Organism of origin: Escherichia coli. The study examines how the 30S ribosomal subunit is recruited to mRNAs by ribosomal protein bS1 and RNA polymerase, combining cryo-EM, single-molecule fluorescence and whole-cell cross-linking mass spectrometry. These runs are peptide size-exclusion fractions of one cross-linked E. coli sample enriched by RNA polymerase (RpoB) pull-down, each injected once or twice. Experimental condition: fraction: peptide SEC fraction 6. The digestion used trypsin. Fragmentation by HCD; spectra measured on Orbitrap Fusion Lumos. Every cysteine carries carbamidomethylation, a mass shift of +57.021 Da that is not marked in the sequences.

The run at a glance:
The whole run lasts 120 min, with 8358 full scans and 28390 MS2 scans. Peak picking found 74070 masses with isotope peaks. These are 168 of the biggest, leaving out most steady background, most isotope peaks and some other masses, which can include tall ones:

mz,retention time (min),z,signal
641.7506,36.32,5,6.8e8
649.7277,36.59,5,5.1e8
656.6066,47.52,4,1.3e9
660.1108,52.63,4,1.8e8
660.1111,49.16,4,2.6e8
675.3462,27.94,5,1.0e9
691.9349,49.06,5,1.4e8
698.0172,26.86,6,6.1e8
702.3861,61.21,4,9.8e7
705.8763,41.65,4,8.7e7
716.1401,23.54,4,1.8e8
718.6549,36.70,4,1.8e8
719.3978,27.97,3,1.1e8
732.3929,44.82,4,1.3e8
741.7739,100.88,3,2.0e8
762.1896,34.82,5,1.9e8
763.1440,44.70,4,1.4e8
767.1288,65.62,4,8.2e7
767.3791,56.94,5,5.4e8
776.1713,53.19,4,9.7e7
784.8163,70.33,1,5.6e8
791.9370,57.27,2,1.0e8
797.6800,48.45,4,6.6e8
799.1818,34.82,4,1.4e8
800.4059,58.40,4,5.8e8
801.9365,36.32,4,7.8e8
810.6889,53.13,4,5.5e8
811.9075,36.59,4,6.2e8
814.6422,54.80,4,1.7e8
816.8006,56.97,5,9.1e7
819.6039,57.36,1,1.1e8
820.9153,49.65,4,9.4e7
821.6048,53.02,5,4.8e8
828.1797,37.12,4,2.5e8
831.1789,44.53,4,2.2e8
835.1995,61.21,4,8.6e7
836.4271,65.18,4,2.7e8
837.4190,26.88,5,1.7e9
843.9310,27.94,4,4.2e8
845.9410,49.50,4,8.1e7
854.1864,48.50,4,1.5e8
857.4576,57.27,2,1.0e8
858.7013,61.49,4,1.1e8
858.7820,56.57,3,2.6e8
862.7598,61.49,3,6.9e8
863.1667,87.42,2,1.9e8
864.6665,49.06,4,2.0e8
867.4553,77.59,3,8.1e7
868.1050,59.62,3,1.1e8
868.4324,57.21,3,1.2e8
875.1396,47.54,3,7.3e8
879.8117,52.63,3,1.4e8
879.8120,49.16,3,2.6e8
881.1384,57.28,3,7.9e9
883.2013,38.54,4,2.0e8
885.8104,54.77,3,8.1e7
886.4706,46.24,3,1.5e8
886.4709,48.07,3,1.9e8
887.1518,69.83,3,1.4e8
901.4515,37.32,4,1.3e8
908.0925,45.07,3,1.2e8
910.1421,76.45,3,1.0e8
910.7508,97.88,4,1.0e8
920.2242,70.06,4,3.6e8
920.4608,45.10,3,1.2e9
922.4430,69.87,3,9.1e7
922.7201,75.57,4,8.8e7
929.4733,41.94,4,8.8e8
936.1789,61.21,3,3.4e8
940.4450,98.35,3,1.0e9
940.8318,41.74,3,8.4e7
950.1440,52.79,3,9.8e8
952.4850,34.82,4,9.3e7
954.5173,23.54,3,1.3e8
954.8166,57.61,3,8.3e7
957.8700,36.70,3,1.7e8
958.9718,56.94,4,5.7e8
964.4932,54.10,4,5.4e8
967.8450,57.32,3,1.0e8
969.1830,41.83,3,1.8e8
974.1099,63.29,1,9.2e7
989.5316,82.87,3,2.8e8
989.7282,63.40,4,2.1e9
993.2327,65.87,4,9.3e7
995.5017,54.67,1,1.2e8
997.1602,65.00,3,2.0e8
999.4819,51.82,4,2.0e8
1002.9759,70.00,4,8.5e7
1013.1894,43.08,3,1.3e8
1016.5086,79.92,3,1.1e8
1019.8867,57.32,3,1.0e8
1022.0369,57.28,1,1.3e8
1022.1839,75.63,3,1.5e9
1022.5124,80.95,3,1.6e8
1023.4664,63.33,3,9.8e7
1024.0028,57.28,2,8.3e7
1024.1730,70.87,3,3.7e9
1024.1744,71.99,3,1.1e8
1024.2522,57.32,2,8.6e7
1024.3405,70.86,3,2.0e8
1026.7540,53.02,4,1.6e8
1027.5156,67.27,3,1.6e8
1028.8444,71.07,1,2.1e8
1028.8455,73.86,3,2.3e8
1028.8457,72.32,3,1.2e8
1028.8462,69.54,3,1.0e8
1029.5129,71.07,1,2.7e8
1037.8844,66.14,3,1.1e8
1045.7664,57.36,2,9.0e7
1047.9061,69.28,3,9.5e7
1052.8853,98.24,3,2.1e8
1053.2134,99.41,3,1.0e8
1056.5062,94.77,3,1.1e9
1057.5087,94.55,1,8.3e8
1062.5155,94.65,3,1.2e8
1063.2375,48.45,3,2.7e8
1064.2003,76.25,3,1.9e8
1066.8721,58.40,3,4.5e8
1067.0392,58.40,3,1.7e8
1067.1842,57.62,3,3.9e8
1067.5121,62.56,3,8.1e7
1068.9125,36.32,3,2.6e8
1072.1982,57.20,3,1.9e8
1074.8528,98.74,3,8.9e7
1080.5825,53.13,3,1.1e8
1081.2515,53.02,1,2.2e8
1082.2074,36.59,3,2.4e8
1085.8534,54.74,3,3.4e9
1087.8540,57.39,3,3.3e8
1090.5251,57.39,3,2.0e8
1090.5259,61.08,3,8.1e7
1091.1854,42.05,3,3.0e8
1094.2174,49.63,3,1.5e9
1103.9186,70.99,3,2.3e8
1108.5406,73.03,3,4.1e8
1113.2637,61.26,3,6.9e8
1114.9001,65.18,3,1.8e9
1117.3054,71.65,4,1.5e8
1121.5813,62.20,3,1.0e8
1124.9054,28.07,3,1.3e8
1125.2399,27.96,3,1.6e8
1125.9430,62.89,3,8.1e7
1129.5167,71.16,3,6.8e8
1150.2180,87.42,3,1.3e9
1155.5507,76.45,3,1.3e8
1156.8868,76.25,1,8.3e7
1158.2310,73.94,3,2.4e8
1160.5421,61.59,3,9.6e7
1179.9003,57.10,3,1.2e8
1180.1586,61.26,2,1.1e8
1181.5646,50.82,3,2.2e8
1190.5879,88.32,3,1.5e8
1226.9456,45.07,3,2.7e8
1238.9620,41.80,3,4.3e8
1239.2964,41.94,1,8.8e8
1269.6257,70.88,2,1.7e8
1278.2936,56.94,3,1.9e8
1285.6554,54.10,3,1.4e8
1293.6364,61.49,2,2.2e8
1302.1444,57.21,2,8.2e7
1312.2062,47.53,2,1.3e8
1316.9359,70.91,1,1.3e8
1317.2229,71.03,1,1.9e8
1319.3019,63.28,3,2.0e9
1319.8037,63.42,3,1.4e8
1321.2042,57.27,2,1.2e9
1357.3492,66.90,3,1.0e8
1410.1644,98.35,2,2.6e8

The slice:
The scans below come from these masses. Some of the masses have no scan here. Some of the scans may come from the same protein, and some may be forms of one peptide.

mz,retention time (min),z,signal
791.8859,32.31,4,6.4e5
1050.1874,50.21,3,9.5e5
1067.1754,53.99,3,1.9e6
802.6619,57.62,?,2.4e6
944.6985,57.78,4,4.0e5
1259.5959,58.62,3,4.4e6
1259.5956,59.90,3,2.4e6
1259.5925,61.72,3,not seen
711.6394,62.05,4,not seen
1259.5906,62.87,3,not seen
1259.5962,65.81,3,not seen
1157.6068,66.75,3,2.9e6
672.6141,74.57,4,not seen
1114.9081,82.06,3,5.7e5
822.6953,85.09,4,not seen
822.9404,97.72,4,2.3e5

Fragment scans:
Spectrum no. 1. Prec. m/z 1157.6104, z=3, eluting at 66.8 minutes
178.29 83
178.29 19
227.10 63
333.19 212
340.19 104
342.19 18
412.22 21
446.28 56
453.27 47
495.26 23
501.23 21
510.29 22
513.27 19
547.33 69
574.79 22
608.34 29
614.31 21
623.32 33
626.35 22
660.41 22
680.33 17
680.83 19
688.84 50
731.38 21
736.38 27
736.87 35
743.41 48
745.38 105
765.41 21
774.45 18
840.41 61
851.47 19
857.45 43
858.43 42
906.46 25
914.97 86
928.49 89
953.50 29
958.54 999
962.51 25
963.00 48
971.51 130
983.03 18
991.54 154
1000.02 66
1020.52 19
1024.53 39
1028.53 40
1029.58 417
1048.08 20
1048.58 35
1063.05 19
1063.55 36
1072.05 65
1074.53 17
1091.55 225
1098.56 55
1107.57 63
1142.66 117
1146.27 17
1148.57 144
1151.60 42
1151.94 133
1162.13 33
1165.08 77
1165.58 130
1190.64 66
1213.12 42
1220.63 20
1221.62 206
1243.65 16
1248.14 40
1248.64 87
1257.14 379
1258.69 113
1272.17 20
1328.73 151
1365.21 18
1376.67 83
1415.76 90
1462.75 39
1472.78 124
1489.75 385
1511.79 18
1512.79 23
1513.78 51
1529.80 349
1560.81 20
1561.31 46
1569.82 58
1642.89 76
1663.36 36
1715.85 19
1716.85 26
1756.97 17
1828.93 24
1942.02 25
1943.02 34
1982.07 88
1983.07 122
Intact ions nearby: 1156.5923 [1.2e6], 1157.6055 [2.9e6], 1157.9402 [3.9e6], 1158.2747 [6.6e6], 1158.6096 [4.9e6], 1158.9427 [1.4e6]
Best hit: KASQNTLNAYGPMLPELLGGSADLAPSNLTIWK (near certain, 99%)
Protein: Transketolase 2 (tktB, P33570)
Peaks accounted for: internal-PE (227.10) | y2 (333.19) | internal-LPE (340.19) | internal-PML (342.19) | internal-PSNL (412.22) | y3 (446.28) | internal-LPEL (453.27) | internal-PELLG (510.29) | internal-PSNLT (513.27) | y4 (547.33) | b11(2+) (574.79) | b12-H2O(2+) (614.31) | b12(2+) (623.32) | internal-PSNLTI (626.35) | y5 (660.41) | b13-NH3(2+) (680.33) | b13-NH3(2+) M+1 (680.83) | b13(2+) (688.84) | b14-H2O(2+) (736.38) | b14-NH3(2+) (736.87) | b7 (743.41) | b14(2+) (745.38) | y15(2+) (765.41) | y6 (774.45) | b8 (857.45) | b16(2+) (858.43) | b17-NH3(2+) (906.46) | b17(2+) (914.97) | b9 (928.49) | y8 (958.54) | b18-H2O(2+) (962.51) | b18-NH3(2+) (963.00) | b18(2+) (971.51) | y19-NH3(2+) (983.03) | y19(2+) (991.54) | b19(2+) (1000.02) | b20(2+) (1028.53) | y9 (1029.58) | y20(2+) (1048.08) | y20(2+) M+1 (1048.58) | b21-H2O(2+) (1063.05) | b21-H2O(2+) M+1 (1063.55) | b21(2+) (1072.05) | b10-NH3 (1074.53) | b10 (1091.55) | b22-H2O(2+) (1098.56) | b22(2+) (1107.57) | y10 (1142.66) | b11 (1148.57) | parent-H2O(3+) (1151.60) | parent-NH3(3+) (1151.94) | y22(2+) (1162.13) | b23(2+) (1165.08) | b23(2+) M+1 (1165.58) | y23(2+) (1190.64) | b24-NH3(2+) (1213.12) | b24(2+) (1221.62) | b25-H2O(2+) (1248.14) | b25-NH3(2+) (1248.64) | b25(2+) (1257.14) | y24(2+) (1272.17) | y12 (1328.73) | b13 (1376.67) | y13 (1415.76) | b29(2+) (1462.75) | y14 (1472.78) | b14 (1489.75) | y15-H2O (1511.79) | y15-H2O M+1 (1512.79) | y15 (1529.80) | b31-H2O(2+) (1560.81) | b31-NH3(2+) (1561.31) | b31(2+) (1569.82) | y16 (1642.89) | y32-NH3(2+) (1663.36) | b16 (1715.85) | b16 M+1 (1716.85) | b17 (1828.93) | b18 (1942.02) | b18 M+1 (1943.02) | y19 (1982.07) | y19 M+1 (1983.07)

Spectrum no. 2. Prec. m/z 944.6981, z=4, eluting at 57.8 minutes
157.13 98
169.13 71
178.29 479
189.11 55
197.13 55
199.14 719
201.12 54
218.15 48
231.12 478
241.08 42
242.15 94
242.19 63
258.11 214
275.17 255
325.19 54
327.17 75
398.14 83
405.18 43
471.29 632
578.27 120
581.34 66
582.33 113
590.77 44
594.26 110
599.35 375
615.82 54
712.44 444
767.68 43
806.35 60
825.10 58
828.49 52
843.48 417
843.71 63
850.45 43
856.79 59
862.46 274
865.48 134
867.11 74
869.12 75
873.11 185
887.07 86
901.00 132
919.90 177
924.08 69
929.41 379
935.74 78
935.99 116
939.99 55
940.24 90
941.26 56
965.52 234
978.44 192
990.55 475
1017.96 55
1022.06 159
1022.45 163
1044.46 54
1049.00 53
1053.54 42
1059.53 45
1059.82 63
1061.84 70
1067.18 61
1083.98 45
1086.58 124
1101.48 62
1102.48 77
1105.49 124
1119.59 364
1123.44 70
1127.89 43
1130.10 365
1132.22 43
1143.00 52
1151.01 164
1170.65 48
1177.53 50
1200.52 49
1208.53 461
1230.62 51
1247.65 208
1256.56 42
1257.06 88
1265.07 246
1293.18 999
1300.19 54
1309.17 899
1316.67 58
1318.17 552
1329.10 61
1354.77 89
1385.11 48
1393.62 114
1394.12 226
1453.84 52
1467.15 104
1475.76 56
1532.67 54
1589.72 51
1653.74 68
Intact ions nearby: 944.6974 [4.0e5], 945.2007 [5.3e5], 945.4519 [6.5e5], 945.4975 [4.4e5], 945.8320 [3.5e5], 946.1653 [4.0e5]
Best hit: YSM(+15.99)PVPMMNIINGGEHADNNVDIQEFMIQPVGAK (toss-up, 60%); alternatively YSMPVPMM(+15.99)NIINGGEHADNNVDIQEFMIQPVGAK (long shot, 20%); alternatively YSMPVPM(+15.99)MNIINGGEHADNNVDIQEFMIQPVGAK (long shot, 10%)
Protein: Enolase (eno, P0A6Q1)
Peaks accounted for under the best match: y2-NH3 (201.12) | y2 (218.15) | y3 (275.17) | internal-QPV (325.19) | b3 (398.14) | internal-QEF (405.18) | y5 (471.29) | y6-NH3 (582.33) | b5 (594.26) | y6 (599.35) | y7 (712.44) | y8 (843.48) | b18-H2O(2+) (978.44) | y9 (990.55) | b19(2+) (1044.46) | b20(2+) (1101.48) | y10 (1119.59) | b21(2+) (1151.01) | b22(2+) (1208.53) | y11-NH3 (1230.62) | y11 (1247.65) | b23-NH3(2+) (1256.56) | b23-NH3(2+) M+1 (1257.06) | b23(2+) (1265.07) | b24(2+) (1329.10) | b25-NH3(2+) (1385.11) | b25(2+) (1393.62) | b25(2+) M+1 (1394.12) | b26(2+) (1467.15) | y13 (1475.76) | b27(2+) (1532.67)

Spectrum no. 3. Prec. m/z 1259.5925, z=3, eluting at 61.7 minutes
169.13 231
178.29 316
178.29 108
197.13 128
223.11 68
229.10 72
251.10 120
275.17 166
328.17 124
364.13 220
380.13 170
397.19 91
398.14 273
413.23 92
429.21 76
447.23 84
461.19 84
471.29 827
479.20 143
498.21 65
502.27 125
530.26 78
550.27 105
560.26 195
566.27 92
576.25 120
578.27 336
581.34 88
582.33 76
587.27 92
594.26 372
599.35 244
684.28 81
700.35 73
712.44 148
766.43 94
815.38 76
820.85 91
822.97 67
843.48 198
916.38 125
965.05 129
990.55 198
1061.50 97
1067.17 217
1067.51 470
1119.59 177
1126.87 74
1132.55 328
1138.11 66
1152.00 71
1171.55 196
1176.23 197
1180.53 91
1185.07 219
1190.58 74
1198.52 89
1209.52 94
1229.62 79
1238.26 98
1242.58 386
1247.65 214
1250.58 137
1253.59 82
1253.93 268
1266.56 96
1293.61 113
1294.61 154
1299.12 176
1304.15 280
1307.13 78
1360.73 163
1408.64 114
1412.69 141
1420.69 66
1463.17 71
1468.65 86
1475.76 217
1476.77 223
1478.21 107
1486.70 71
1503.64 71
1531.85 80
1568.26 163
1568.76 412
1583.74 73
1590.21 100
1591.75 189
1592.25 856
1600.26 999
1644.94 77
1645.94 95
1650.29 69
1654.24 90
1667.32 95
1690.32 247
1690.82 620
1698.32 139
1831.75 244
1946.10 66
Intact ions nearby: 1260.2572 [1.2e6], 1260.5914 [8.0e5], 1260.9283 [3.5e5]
Best hit: YSM(+15.99)PVPMMNIIN(+0.98)GGEHADNNVDIQEFMIQPVGAK (likely, 75%); alternatively YSMPVPM(+15.99)MNIIN(+0.98)GGEHADNNVDIQEFMIQPVGAK (long shot, 20%)
Protein: Enolase (eno, P0A6Q1)
Peaks accounted for under the best match: a2 (223.11) | b2 (251.10) | y3 (275.17) | internal-VPM (328.17) | b3-H2O (380.13) | b3 (398.14) | y5 (471.29) | b5-CH4SO (530.26) | a5 (566.27) | b5-H2O (576.25) | y6-NH3 (582.33) | internal-PMMNI (587.27) | b5 (594.26) | y6 (599.35) | internal-PMMNII (700.35) | y7 (712.44) | y8 (843.48) | y9 (990.55) | y10 (1119.59) | y32(3+) (1176.23) | b10 (1180.53) | y22(2+) (1185.07) | parent-CH4SO(3+) (1238.26) | y23(2+) (1242.58) | y11 (1247.65) | parent-H2O(3+) (1253.59) | parent-NH3(3+) (1253.93) | b11 (1293.61) | b11 M+1 (1294.61) | y24(2+) (1299.12) | y12 (1360.73) | b12 (1408.64) | y26(2+) (1412.69) | y13 (1475.76) | y13 M+1 (1476.77) | y27(2+) (1478.21) | y29-NH3(2+) (1583.74) | y29(2+) (1592.25) | y31(2+) (1690.32) | y31(2+) M+1 (1690.82)

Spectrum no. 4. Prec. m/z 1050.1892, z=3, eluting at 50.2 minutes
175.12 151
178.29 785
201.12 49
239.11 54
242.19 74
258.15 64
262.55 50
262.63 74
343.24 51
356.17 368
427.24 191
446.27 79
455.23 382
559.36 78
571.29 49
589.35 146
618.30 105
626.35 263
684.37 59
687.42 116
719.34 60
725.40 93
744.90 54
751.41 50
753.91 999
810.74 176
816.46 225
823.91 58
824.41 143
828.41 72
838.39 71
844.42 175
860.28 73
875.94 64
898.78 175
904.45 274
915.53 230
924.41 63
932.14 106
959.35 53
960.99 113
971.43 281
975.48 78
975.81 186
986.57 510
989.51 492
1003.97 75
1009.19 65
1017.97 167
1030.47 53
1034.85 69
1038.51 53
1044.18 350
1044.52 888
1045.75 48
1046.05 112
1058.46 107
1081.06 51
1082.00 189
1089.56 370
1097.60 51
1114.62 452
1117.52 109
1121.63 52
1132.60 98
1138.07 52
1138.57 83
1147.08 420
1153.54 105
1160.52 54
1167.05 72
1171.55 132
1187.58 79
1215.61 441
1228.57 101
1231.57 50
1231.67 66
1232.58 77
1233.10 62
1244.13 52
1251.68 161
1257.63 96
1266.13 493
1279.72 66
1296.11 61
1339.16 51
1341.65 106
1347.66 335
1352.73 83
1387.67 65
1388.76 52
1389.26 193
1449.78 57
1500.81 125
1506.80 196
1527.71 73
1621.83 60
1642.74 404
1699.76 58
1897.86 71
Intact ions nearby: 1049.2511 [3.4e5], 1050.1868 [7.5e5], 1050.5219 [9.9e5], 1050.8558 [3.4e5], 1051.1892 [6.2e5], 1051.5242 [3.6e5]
Best hit: (-17.03)-QIMVYTHDSIGLGEDGPTHQAVEQLASLR (near certain, 99%)
Protein: Transketolase 2 (tktB, P33570)
Peaks accounted for: y1 (175.12) | internal-SI (201.12) | internal-TH (239.11) | internal-SIG (258.15) | b3 (356.17) | a4 (427.24) | y4 (446.27) | b4 (455.23) | y5 (559.36) | b5 (618.30) | y11(2+) (626.35) | y6 (687.42) | b6 (719.34) | y13(2+) (725.40) | y14-H2O(2+) (744.90) | y14(2+) (753.91) | y7 (816.46) | b7-H2O (838.39) | y16(2+) (875.94) | y17(2+) (904.45) | y8 (915.53) | y18(2+) (960.99) | b8 (971.43) | y27(3+) (975.48) | y27(3+) M+1 (975.81) | y9 (986.57) | y19(2+) (989.51) | b19(2+) (1017.97) | a9 (1030.47) | parent-H2O(3+) (1044.18) | parent-NH3(3+) (1044.52) | y20(2+) (1046.05) | b9 (1058.46) | y21-NH3(2+) (1081.06) | b20(2+) (1082.00) | y21(2+) (1089.56) | y10-NH3 (1097.60) | y10 (1114.62) | b21(2+) (1117.52) | y22-H2O(2+) (1138.07) | y22-NH3(2+) (1138.57) | y22(2+) (1147.08) | b10-H2O (1153.54) | b22(2+) (1167.05) | b10 (1171.55) | y23(2+) (1215.61) | b11 (1228.57) | b23(2+) (1231.57) | y11 (1251.68) | y24-NH3(2+) (1257.63) | y24(2+) (1266.13) | y25-NH3(2+) (1339.16) | b12 (1341.65) | y25(2+) (1347.66) | y12 (1352.73) | b26(2+) (1387.67) | y13 (1449.78) | y14 (1506.80) | b14 (1527.71) | y15 (1621.83) | b15 (1642.74) | b16 (1699.76) | b18 (1897.86)

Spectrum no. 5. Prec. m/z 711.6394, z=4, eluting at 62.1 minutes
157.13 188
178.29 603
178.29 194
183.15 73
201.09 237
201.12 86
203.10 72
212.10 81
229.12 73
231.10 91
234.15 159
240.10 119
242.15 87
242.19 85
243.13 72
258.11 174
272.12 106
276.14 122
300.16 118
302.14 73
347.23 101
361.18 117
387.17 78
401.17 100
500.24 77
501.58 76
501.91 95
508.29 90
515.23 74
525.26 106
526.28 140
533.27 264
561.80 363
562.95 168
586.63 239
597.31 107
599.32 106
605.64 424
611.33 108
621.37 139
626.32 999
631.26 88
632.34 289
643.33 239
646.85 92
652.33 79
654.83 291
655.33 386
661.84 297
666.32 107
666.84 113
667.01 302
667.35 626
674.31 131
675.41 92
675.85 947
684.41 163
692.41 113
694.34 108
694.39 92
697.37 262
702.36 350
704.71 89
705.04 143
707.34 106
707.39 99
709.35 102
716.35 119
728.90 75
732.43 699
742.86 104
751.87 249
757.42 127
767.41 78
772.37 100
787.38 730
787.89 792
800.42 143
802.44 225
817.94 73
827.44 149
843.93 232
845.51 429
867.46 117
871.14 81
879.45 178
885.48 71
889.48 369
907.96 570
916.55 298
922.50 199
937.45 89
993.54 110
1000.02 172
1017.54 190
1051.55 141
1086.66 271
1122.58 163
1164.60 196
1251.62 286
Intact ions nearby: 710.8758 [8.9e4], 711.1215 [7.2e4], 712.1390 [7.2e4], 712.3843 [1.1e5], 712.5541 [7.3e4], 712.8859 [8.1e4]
Best hit: RNPFHPFATFDTAALAGLALGQTVLSK (near certain, 99%)
Protein: Ribonuclease T (rnt, P66682)
Peaks accounted for: y2 (234.15) | internal-LAG (242.15) | y3 (347.23) | b13(3+) (501.58) | b13(3+) M+1 (501.91) | b14(3+) (525.26) | b15(3+) (562.95) | b16(3+) (586.63) | b17(3+) (605.64) | b18(3+) (643.33) | b5 (652.33) | b19(3+) (667.01) | b19(3+) M+1 (667.35) | y6 (675.41) | b20(3+) (704.71) | b20(3+) M+1 (705.04) | b12-H2O(2+) (707.34) | parent-NH3(4+) (707.39) | b12(2+) (716.35) | y7 (732.43) | b13-H2O(2+) (742.86) | b13(2+) (751.87) | b14(2+) (787.38) | b14(2+) M+1 (787.89) | b15(2+) (843.93) | y8 (845.51) | b16(2+) (879.45) | b17(2+) (907.96) | y9 (916.55) | b19(2+) (1000.02) | y11 (1086.66)

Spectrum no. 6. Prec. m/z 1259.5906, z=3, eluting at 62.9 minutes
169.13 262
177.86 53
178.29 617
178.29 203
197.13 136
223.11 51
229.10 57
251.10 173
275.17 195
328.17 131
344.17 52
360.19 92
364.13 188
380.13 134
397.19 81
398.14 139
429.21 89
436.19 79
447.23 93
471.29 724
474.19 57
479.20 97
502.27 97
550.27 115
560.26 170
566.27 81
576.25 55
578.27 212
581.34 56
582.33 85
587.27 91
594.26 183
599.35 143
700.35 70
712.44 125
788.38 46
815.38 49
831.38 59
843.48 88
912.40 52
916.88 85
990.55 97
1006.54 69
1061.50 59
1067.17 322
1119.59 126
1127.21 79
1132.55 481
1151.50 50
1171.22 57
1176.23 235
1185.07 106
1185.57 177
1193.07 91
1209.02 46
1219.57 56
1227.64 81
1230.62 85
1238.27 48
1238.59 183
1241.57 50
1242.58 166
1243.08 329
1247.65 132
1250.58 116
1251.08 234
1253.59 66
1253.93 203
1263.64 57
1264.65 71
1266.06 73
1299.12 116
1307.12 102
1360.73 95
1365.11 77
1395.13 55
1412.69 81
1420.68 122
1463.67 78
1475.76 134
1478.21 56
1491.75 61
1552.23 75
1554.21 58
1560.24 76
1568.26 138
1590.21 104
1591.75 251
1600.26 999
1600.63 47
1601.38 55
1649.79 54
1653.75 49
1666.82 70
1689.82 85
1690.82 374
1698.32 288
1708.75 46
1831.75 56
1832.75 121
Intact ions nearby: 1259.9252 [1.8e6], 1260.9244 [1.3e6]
Best hit: YSMPVPM(+15.99)MNIIN(+0.98)GGEHADNNVDIQEFMIQPVGAK (likely, 80%); alternatively YSMPVPM(+15.99)MNIINGGEHADN(+0.98)NVDIQEFMIQPVGAK (long shot, 10%); alternatively YSMPVPM(+15.99)MNIINGGEHADNN(+0.98)VDIQEFMIQPVGAK (long shot, 5%)
Protein: Enolase (eno, P0A6Q1)
Peaks accounted for under the best match: internal-PV-CO (169.13) | internal-PV (197.13) | a2 (223.11) | internal-MP (229.10) | b2 (251.10) | y3 (275.17) | internal-MPV (328.17) | internal-VPM(+15.99) (344.17) | b3-H2O (364.13) | y5 (471.29) | b4 (479.20) | a5 (550.27) | b5-H2O (560.26) | b5 (578.27) | y6-NH3 (582.33) | y6 (599.35) | y7 (712.44) | y8 (843.48) | y9 (990.55) | y10 (1119.59) | y31(3+) (1132.55) | b21(2+) (1151.50) | y32(3+) (1176.23) | y22(2+) (1185.07) | y22(2+) M+1 (1185.57) | b22(2+) (1209.02) | y11-NH3 (1230.62) | y23(2+) (1242.58) | y23(2+) M+1 (1243.08) | y11 (1247.65) | parent-H2O(3+) (1253.59) | parent-NH3(3+) (1253.93) | y24(2+) (1299.12) | y12 (1360.73) | y26(2+) (1412.69) | y13 (1475.76) | y27(2+) (1478.21) | y29-CH4SO(2+) (1568.26) | y29-NH3(2+) (1591.75) | y29(2+) (1600.26) | y30(2+) (1649.79) | b29(2+) (1653.75) | y31(2+) (1698.32)

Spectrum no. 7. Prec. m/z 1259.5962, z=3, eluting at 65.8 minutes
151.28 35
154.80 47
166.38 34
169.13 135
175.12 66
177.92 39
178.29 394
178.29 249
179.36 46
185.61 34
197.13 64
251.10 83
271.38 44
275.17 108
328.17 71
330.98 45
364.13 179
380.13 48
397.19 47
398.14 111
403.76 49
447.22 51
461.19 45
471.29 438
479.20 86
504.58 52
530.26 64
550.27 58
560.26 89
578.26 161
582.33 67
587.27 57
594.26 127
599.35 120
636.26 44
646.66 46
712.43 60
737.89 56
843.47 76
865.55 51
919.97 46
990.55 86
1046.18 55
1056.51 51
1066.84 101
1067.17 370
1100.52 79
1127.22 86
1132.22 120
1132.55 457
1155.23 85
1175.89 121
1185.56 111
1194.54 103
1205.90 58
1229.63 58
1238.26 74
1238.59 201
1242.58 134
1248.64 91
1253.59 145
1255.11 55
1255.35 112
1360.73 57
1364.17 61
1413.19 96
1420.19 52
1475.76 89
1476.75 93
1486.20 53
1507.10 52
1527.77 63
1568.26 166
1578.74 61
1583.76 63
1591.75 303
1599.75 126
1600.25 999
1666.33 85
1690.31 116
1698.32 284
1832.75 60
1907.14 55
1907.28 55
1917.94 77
Best hit: YSMPVPMM(+15.99)NIIN(+0.98)GGEHADNNVDIQEFMIQPVGAK (toss-up, 40%); alternatively YSMPVPMM(+15.99)NIINGGEHADNN(+0.98)VDIQEFMIQPVGAK (long shot, 25%); alternatively YSMPVPMM(+15.99)NIINGGEHADN(+0.98)NVDIQEFMIQPVGAK (long shot, 20%); alternatively another sequence or form (long shot, 15%)
Protein: Enolase (eno, P0A6Q1)
Peaks accounted for under the best match: b2 (251.10) | y3 (275.17) | internal-MPV (328.17) | b3-H2O (364.13) | b4-H2O (461.19) | y5 (471.29) | b4 (479.20) | a5 (550.27) | b5-H2O (560.26) | b5 (578.26) | y6-NH3 (582.33) | y6 (599.35) | y7 (712.43) | y8 (843.47) | y9 (990.55) | y31(3+) (1132.55) | y11-H2O (1229.63) | parent-CH4SO(3+) (1238.26) | parent-CH4SO(3+) M+1 (1238.59) | y23(2+) (1242.58) | parent-H2O(3+) (1253.59) | y12 (1360.73) | y13 (1475.76) | y13 M+1 (1476.75) | y27(2+) (1486.20) | y29-CH4SO(2+) (1568.26) | y29(2+) (1600.25) | y31(2+) (1698.32) | y17 (1917.94)

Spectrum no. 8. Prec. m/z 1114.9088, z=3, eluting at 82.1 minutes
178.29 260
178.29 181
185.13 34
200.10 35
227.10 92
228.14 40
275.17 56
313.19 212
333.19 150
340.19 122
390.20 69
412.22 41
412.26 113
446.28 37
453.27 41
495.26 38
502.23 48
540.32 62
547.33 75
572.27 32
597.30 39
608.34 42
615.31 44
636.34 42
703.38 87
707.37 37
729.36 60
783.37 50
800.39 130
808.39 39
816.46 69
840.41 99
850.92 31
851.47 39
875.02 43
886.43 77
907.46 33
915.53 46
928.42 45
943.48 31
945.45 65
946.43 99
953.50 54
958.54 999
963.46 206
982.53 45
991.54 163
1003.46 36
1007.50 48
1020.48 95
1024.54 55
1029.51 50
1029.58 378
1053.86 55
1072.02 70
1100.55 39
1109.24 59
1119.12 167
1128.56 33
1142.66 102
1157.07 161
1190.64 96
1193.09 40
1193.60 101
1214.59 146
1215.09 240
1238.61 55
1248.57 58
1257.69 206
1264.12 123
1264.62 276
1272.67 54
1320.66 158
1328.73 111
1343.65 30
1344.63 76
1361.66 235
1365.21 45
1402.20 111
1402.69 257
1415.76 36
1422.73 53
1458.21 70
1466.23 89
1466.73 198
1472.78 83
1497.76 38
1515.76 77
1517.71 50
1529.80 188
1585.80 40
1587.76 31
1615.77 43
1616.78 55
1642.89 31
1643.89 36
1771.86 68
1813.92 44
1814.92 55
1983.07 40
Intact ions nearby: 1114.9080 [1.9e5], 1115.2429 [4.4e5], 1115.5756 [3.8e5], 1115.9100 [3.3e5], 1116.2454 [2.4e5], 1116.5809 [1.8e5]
Compared with scan 1, the neutral mass is about 128.10 Da lighter. The peaks in common include that scan's y10, y12, y13, y14, y15, y16, y19(2+) and y23(2+). Moved by the same mass: scan 1's b7 to 615.31 (b6 here), b8 to 729.36 (b7 here), b9 to 800.39 (b8 here), b10 to 963.46 (b9 here), b11 to 1020.48 (b10 here).
Best hit: ASQNTLNAYGPMLPELLGGSADLAPSNLTIWK (near certain, 99%)
Protein: Transketolase 2 (tktB, P33570)
Peaks accounted for: internal-LA (185.13) | internal-PE (227.10) | internal-LN (228.14) | y2 (333.19) | internal-LPE (340.19) | internal-PSNL (412.22) | y3 (446.28) | internal-LPEL (453.27) | b5 (502.23) | y4 (547.33) | b6-H2O (597.30) | b6 (615.31) | b7 (729.36) | b8-NH3 (783.37) | b8 (800.39) | b9-H2O (945.45) | b9-NH3 (946.43) | y8 (958.54) | b9 (963.46) | y19-H2O(2+) (982.53) | y19(2+) (991.54) | b10-NH3 (1003.46) | b10 (1020.48) | y9 (1029.58) | parent-NH3(3+) (1109.24) | y10 (1142.66) | y23(2+) (1190.64) | b12 (1248.57) | y11 (1257.69) | y12 (1328.73) | b13-H2O (1343.65) | b13-NH3 (1344.63) | b13 (1361.66) | y13 (1415.76) | y14 (1472.78) | y15 (1529.80) | b15 (1587.76) | y16 (1642.89) | y16 M+1 (1643.89) | b17 (1813.92) | b17 M+1 (1814.92)

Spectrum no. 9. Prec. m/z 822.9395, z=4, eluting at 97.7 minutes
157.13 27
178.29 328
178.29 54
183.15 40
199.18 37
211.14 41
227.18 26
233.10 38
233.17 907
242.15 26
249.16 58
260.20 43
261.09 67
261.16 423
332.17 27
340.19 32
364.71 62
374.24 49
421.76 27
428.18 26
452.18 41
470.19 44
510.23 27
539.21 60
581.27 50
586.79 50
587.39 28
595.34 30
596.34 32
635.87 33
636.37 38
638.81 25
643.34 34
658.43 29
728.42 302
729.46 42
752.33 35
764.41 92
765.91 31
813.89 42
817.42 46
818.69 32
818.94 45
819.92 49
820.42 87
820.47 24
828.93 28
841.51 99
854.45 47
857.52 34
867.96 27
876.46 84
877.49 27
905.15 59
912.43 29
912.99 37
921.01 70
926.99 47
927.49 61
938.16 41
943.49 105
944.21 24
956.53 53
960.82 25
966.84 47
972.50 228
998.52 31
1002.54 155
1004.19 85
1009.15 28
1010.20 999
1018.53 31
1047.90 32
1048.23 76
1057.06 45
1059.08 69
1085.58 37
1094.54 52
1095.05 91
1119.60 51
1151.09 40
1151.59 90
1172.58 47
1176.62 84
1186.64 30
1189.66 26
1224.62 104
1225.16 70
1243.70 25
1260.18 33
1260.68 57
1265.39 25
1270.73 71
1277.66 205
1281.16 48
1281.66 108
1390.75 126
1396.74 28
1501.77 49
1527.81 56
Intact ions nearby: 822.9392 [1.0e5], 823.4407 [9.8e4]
Best hit: FILSN(+0.98)GHASMLLYSLLHLTGYDLPLEELK (likely, 80%); alternatively another sequence or form (long shot, 20%)
Protein: Transketolase 2 (tktB, P33570), if the peptide is right
Peaks accounted for: internal-LP-CO (183.15) | internal-IL-CO (199.18) | internal-LP (211.14) | internal-IL (227.18) | a2 (233.17) | y2 (260.20) | b2 (261.16) | internal-SML (332.17) | internal-PLE (340.19) | y6(2+) (364.71) | b3 (374.24) | b11(2+) (586.79) | b12(2+) (643.34) | y6 (728.42) | y13(2+) (764.41) | y7 (841.51) | b23(3+) (854.45) | y15(2+) (877.49) | y24(3+) (905.15) | y16(2+) (921.01) | y25(3+) (943.49) | y8 (956.53) | y26(3+) (972.50) | y17(2+) (1002.54) | y27(3+) (1010.20) | y28(3+) (1047.90) | y28(3+) M+1 (1048.23) | b19(2+) (1057.06) | y18(2+) (1059.08) | b20(2+) (1085.58) | y9 (1119.60) | b11 (1172.58) | y10 (1176.62) | b22(2+) (1224.62) | y22(2+) (1260.18) | y22(2+) M+1 (1260.68) | y11 (1277.66) | b23(2+) (1281.16) | b23(2+) M+1 (1281.66) | y12 (1390.75) | y13 (1527.81)

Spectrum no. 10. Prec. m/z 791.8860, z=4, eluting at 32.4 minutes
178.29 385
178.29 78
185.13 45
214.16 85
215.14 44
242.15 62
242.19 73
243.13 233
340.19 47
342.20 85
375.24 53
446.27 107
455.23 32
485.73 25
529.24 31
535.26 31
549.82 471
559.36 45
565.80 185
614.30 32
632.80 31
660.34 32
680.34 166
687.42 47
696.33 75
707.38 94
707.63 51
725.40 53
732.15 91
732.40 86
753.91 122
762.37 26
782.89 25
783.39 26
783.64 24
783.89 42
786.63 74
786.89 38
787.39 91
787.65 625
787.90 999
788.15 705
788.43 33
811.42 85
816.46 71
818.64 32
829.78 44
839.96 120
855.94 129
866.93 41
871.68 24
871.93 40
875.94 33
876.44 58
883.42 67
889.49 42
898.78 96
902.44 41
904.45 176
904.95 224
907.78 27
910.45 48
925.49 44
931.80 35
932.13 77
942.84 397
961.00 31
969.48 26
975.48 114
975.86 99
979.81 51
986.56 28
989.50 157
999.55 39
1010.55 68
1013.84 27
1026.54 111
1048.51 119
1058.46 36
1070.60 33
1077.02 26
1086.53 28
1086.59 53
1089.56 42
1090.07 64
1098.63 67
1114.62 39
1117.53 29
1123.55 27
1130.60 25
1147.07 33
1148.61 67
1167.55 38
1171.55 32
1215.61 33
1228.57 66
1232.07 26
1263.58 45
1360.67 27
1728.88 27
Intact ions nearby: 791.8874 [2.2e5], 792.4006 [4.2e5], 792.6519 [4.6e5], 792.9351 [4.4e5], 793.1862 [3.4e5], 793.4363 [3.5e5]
Compared with scan 4, this peptide measures about 15.97 Da heavier. Shared peaks include that scan's y14(2+), y16(2+), y17(2+), y18(2+), y19(2+), y21(2+), y22(2+) and y23(2+).
Best hit: (-17.03)-QIM(+15.99)VYTHDSIGLGEDGPTHQAVEQLASLR (very likely, 90%)
Protein: Transketolase 2 (tktB, P33570)
Peaks accounted for: y3 (375.24) | y4 (446.27) | internal-PTHQA (535.26) | y5 (559.36) | y6 (687.42) | y13(2+) (725.40) | y14(2+) (753.91) | parent-H2O(4+) (787.39) | y15(2+) (811.42) | y7 (816.46) | y16-H2O(2+) (866.93) | y16(2+) (875.94) | y16(2+) M+1 (876.44) | y25(3+) (898.78) | y17(2+) (904.45) | y17(2+) M+1 (904.95) | y26(3+) (931.80) | y26(3+) M+1 (932.13) | y18(2+) (961.00) | y9 (986.56) | y19(2+) (989.50) | y21(2+) (1089.56) | y21(2+) M+1 (1090.07) | y10 (1114.62) | b10-CH4SO (1123.55) | y22(2+) (1147.07) | y23(2+) (1215.61)

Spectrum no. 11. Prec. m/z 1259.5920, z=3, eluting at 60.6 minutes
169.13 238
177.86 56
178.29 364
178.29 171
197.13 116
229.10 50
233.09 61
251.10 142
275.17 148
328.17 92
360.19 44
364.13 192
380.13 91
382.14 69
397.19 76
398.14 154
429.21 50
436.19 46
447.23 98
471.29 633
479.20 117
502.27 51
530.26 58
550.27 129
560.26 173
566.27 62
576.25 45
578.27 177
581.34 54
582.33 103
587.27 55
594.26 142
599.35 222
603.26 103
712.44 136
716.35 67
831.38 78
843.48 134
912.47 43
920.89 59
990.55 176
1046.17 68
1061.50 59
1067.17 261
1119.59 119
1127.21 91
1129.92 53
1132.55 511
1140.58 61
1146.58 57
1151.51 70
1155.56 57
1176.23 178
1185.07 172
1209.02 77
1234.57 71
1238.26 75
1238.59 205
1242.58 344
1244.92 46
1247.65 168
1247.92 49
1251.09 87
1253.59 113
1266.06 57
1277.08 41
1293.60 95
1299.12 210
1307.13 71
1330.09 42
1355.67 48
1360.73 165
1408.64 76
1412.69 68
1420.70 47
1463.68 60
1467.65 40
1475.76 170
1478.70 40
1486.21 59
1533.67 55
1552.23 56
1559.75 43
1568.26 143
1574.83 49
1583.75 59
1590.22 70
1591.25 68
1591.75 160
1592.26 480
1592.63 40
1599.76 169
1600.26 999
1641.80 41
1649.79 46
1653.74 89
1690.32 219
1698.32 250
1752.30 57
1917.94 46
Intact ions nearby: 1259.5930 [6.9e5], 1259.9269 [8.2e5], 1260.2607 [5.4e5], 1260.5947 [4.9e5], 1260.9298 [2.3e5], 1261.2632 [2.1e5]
Best hit: YSMPVPMM(+15.99)NIIN(+0.98)GGEHADNNVDIQEFMIQPVGAK (very likely, 85%); alternatively YSMPVPM(+15.99)MNIIN(+0.98)GGEHADNNVDIQEFMIQPVGAK (long shot, 10%)
Protein: Enolase (eno, P0A6Q1)
Peaks accounted for under the best match: internal-PV-CO (169.13) | internal-PV (197.13) | internal-MP (229.10) | b2-H2O (233.09) | b2 (251.10) | y3 (275.17) | internal-MPV (328.17) | b3-H2O (364.13) | b3 (382.14) | y5 (471.29) | b4 (479.20) | a5 (550.27) | b5-H2O (560.26) | b5 (578.27) | y6-NH3 (582.33) | y6 (599.35) | internal-PMM(+15.99)NI (603.26) | y7 (712.44) | internal-PMM(+15.99)NII (716.35) | y8 (843.48) | y9 (990.55) | y10 (1119.59) | y31(3+) (1132.55) | b21(2+) (1151.51) | y32(3+) (1176.23) | y22(2+) (1185.07) | b22(2+) (1209.02) | parent-CH4SO(3+) (1238.26) | parent-CH4SO(3+) M+1 (1238.59) | y23(2+) (1242.58) | y11 (1247.65) | parent-H2O(3+) (1253.59) | b11 (1293.60) | y24(2+) (1299.12) | y25(2+) (1355.67) | y12 (1360.73) | b12 (1408.64) | y26(2+) (1412.69) | b26(2+) (1467.65) | y13 (1475.76) | y27(2+) (1486.21) | y29-CH4SO(2+) (1568.26) | y14 (1574.83) | y29-H2O(2+) (1591.25) | y29-NH3(2+) (1591.75) | y29-NH3(2+) M+1 (1592.26) | y29(2+) (1600.26) | y30(2+) (1649.79) | b29(2+) (1653.74) | y31(2+) (1698.32) | y17 (1917.94)

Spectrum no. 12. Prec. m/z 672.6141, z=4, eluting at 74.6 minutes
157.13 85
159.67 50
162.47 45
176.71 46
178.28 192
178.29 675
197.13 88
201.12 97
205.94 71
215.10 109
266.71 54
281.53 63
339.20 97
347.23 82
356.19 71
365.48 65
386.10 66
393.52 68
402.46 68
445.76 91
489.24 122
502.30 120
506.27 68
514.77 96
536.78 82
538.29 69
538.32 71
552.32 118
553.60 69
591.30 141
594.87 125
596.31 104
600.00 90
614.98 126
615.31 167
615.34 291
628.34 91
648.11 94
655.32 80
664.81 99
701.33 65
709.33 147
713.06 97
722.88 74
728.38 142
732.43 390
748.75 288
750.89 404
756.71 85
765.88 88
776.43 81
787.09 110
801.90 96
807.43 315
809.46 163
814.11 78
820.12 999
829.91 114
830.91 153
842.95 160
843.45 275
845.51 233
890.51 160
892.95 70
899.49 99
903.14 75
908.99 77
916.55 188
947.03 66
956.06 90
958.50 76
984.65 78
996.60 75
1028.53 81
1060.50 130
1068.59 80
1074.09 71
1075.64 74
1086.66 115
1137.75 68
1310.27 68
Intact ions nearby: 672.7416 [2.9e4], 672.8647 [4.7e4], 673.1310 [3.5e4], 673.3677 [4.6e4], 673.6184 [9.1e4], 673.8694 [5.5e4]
Relative to scan 5, this peptide measures about 156.10 Da lighter. Shared peaks include that scan's y3, y7, y8, y9 and y11. Shifted by that mass, divided by the ion's charge: scan 5's b14(2+) to 709.33 (b13(2+) here), b15(2+) to 765.88 (b14(2+) here), b17(2+) to 829.91 (b16(2+) here).
Best hit: NPFHPFATFDTAALAGLALGQTVLSK (very likely, 90%)
Protein: Ribonuclease T (rnt, P66682)
Peaks accounted for: y3 (347.23) | b12-H2O(2+) (664.81) | b13(2+) (709.33) | y7 (732.43) | b14(2+) (765.88) | b16(2+) (829.91) | y8 (845.51) | y9 (916.55) | y11 (1086.66)

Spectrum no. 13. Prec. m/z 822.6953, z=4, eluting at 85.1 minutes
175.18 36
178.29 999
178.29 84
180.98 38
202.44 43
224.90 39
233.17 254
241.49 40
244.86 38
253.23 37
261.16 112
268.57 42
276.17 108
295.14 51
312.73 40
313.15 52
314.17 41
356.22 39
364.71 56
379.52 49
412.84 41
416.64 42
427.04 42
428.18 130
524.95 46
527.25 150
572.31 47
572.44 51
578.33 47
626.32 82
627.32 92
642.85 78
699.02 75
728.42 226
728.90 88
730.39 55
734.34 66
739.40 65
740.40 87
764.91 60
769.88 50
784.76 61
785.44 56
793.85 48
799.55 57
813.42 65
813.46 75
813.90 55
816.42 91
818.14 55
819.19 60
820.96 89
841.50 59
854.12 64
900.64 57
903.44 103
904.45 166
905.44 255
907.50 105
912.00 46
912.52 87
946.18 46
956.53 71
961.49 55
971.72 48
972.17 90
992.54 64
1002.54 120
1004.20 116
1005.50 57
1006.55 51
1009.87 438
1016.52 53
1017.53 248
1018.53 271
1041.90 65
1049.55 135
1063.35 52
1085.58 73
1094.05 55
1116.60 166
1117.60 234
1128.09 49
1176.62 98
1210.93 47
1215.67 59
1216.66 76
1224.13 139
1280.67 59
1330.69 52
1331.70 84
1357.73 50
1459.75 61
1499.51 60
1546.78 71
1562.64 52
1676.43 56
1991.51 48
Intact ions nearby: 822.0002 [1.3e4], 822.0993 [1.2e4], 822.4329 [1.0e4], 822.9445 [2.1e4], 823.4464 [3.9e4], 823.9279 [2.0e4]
Best hit: FILSNGHASMLLYSLLHLTGYDLPLEELK (very likely, 90%)
Protein: Transketolase 2 (tktB, P33570)
Peaks accounted for: a2 (233.17) | b2 (261.16) | y6(2+) (364.71) | b12(2+) (642.85) | y6 (728.42) | b22(3+) (816.42) | y14(2+) (820.96) | y7 (841.50) | b23(3+) (854.12) | y16-H2O(2+) (912.00) | y8 (956.53) | y26(3+) (972.17) | y17(2+) (1002.54) | y27(3+) (1009.87) | y10 (1176.62) | b22(2+) (1224.13) | b23(2+) (1280.67)

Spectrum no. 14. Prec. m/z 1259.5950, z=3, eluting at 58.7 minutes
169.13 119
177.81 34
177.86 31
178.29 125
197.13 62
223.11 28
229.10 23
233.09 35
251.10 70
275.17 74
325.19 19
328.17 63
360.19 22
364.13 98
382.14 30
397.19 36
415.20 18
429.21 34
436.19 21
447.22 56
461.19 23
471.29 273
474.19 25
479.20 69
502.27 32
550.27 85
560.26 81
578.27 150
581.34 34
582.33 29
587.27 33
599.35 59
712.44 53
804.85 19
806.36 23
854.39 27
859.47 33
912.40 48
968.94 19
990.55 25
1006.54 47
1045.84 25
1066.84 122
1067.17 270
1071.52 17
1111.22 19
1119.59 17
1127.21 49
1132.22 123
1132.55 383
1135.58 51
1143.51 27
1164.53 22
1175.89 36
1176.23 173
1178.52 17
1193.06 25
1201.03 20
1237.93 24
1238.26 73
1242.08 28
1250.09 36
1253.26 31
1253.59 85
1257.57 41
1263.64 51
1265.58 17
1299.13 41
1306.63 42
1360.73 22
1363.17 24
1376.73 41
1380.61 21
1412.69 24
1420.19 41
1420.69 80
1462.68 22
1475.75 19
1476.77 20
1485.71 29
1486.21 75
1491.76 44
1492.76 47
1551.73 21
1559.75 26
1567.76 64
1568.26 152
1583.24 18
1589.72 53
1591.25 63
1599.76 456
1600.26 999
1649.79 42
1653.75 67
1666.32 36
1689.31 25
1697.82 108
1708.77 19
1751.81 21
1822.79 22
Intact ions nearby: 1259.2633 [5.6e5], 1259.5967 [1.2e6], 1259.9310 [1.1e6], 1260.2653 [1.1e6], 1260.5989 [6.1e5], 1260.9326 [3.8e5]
Best hit: YSMPVPMMNIINGGEHADNNVDIQEFM(+15.99)IQPVGAK via the M+1 peak (very likely, 85%); alternatively YSMPVPMMN(+0.98)IINGGEHADNNVDIQEFM(+15.99)IQPVGAK (long shot, 5%)
Protein: Enolase (eno, P0A6Q1)
Peaks accounted for under the best match: a2 (223.11) | b2-H2O (233.09) | b2 (251.10) | y3 (275.17) | internal-QPV (325.19) | internal-MPV (328.17) | b3-H2O (364.13) | b3 (382.14) | internal-SMPV (415.20) | b4-H2O (461.19) | y5 (471.29) | internal-PMMN (474.19) | b4 (479.20) | a5 (550.27) | b5-H2O (560.26) | b5 (578.27) | y6-NH3 (582.33) | internal-PMMNI (587.27) | y6 (599.35) | y7 (712.44) | b7 (806.36) | y8 (859.47) | y9 (1006.54) | y19(2+) (1071.52) | y31(3+) (1132.22) | y31(3+) M+1 (1132.55) | y10 (1135.58) | b10 (1164.53) | y32(3+) (1175.89) | y32(3+) M+1 (1176.23) | y22(2+) (1193.06) | parent-CH4SO(3+) (1237.93) | parent-CH4SO(3+) M+1 (1238.26) | y23(2+) (1250.09) | parent-H2O(3+) (1253.26) | parent-NH3(3+) (1253.59) | y11 (1263.64) | y24(2+) (1306.63) | y25(2+) (1363.17) | y12 (1376.73) | y26(2+) (1420.19) | y26(2+) M+1 (1420.69) | y27(2+) (1485.71) | y27(2+) M+1 (1486.21) | y13 (1491.76) | y13 M+1 (1492.76) | y29-CH4SO(2+) (1567.76) | y29-CH4SO(2+) M+1 (1568.26) | y29-NH3(2+) (1591.25) | y29(2+) (1599.76) | y29(2+) M+1 (1600.26) | y31-NH3(2+) (1689.31) | y31(2+) (1697.82)

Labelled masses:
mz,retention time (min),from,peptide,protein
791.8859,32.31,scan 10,(-17.03)-QIM(+15.99)VYTHDSIGLGEDGPTHQAVEQLASLR,tktB
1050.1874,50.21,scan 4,(-17.03)-QIMVYTHDSIGLGEDGPTHQAVEQLASLR,tktB
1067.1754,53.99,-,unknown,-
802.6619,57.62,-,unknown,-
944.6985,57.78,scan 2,YSM(+15.99)PVPMMNIINGGEHADNNVDIQEFMIQPVGAK (site uncertain),eno
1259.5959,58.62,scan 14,YSMPVPMMNIINGGEHADNNVDIQEFM(+15.99)IQPVGAK via the M+1 peak,eno
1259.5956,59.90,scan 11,YSMPVPMM(+15.99)NIIN(+0.98)GGEHADNNVDIQEFMIQPVGAK (site uncertain),eno
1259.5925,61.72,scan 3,YSM(+15.99)PVPMMNIIN(+0.98)GGEHADNNVDIQEFMIQPVGAK (site uncertain),eno
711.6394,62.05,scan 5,RNPFHPFATFDTAALAGLALGQTVLSK,rnt
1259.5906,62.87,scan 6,YSMPVPM(+15.99)MNIIN(+0.98)GGEHADNNVDIQEFMIQPVGAK (site uncertain),eno
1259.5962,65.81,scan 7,YSMPVPMM(+15.99)NIIN(+0.98)GGEHADNNVDIQEFMIQPVGAK (site uncertain),eno
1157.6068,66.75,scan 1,KASQNTLNAYGPMLPELLGGSADLAPSNLTIWK,tktB
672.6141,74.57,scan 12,NPFHPFATFDTAALAGLALGQTVLSK,rnt
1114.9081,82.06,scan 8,ASQNTLNAYGPMLPELLGGSADLAPSNLTIWK,tktB
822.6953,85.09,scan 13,FILSNGHASMLLYSLLHLTGYDLPLEELK,tktB
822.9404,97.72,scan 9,FILSN(+0.98)GHASMLLYSLLHLTGYDLPLEELK (uncertain),"tktB, if the peptide is right"

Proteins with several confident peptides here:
- Scans 1, 4, 8, 10 and 13: 4 peptides of Transketolase 2 (tktB, P33570). These scans cover residues 59-87, 358-390 and 454-482 of its 667 residues. Scan 9 may belong here too.
- Scans 5 and 12: 2 peptides of Ribonuclease T (rnt, P66682). These scans cover residues 140-166 of its 215 residues.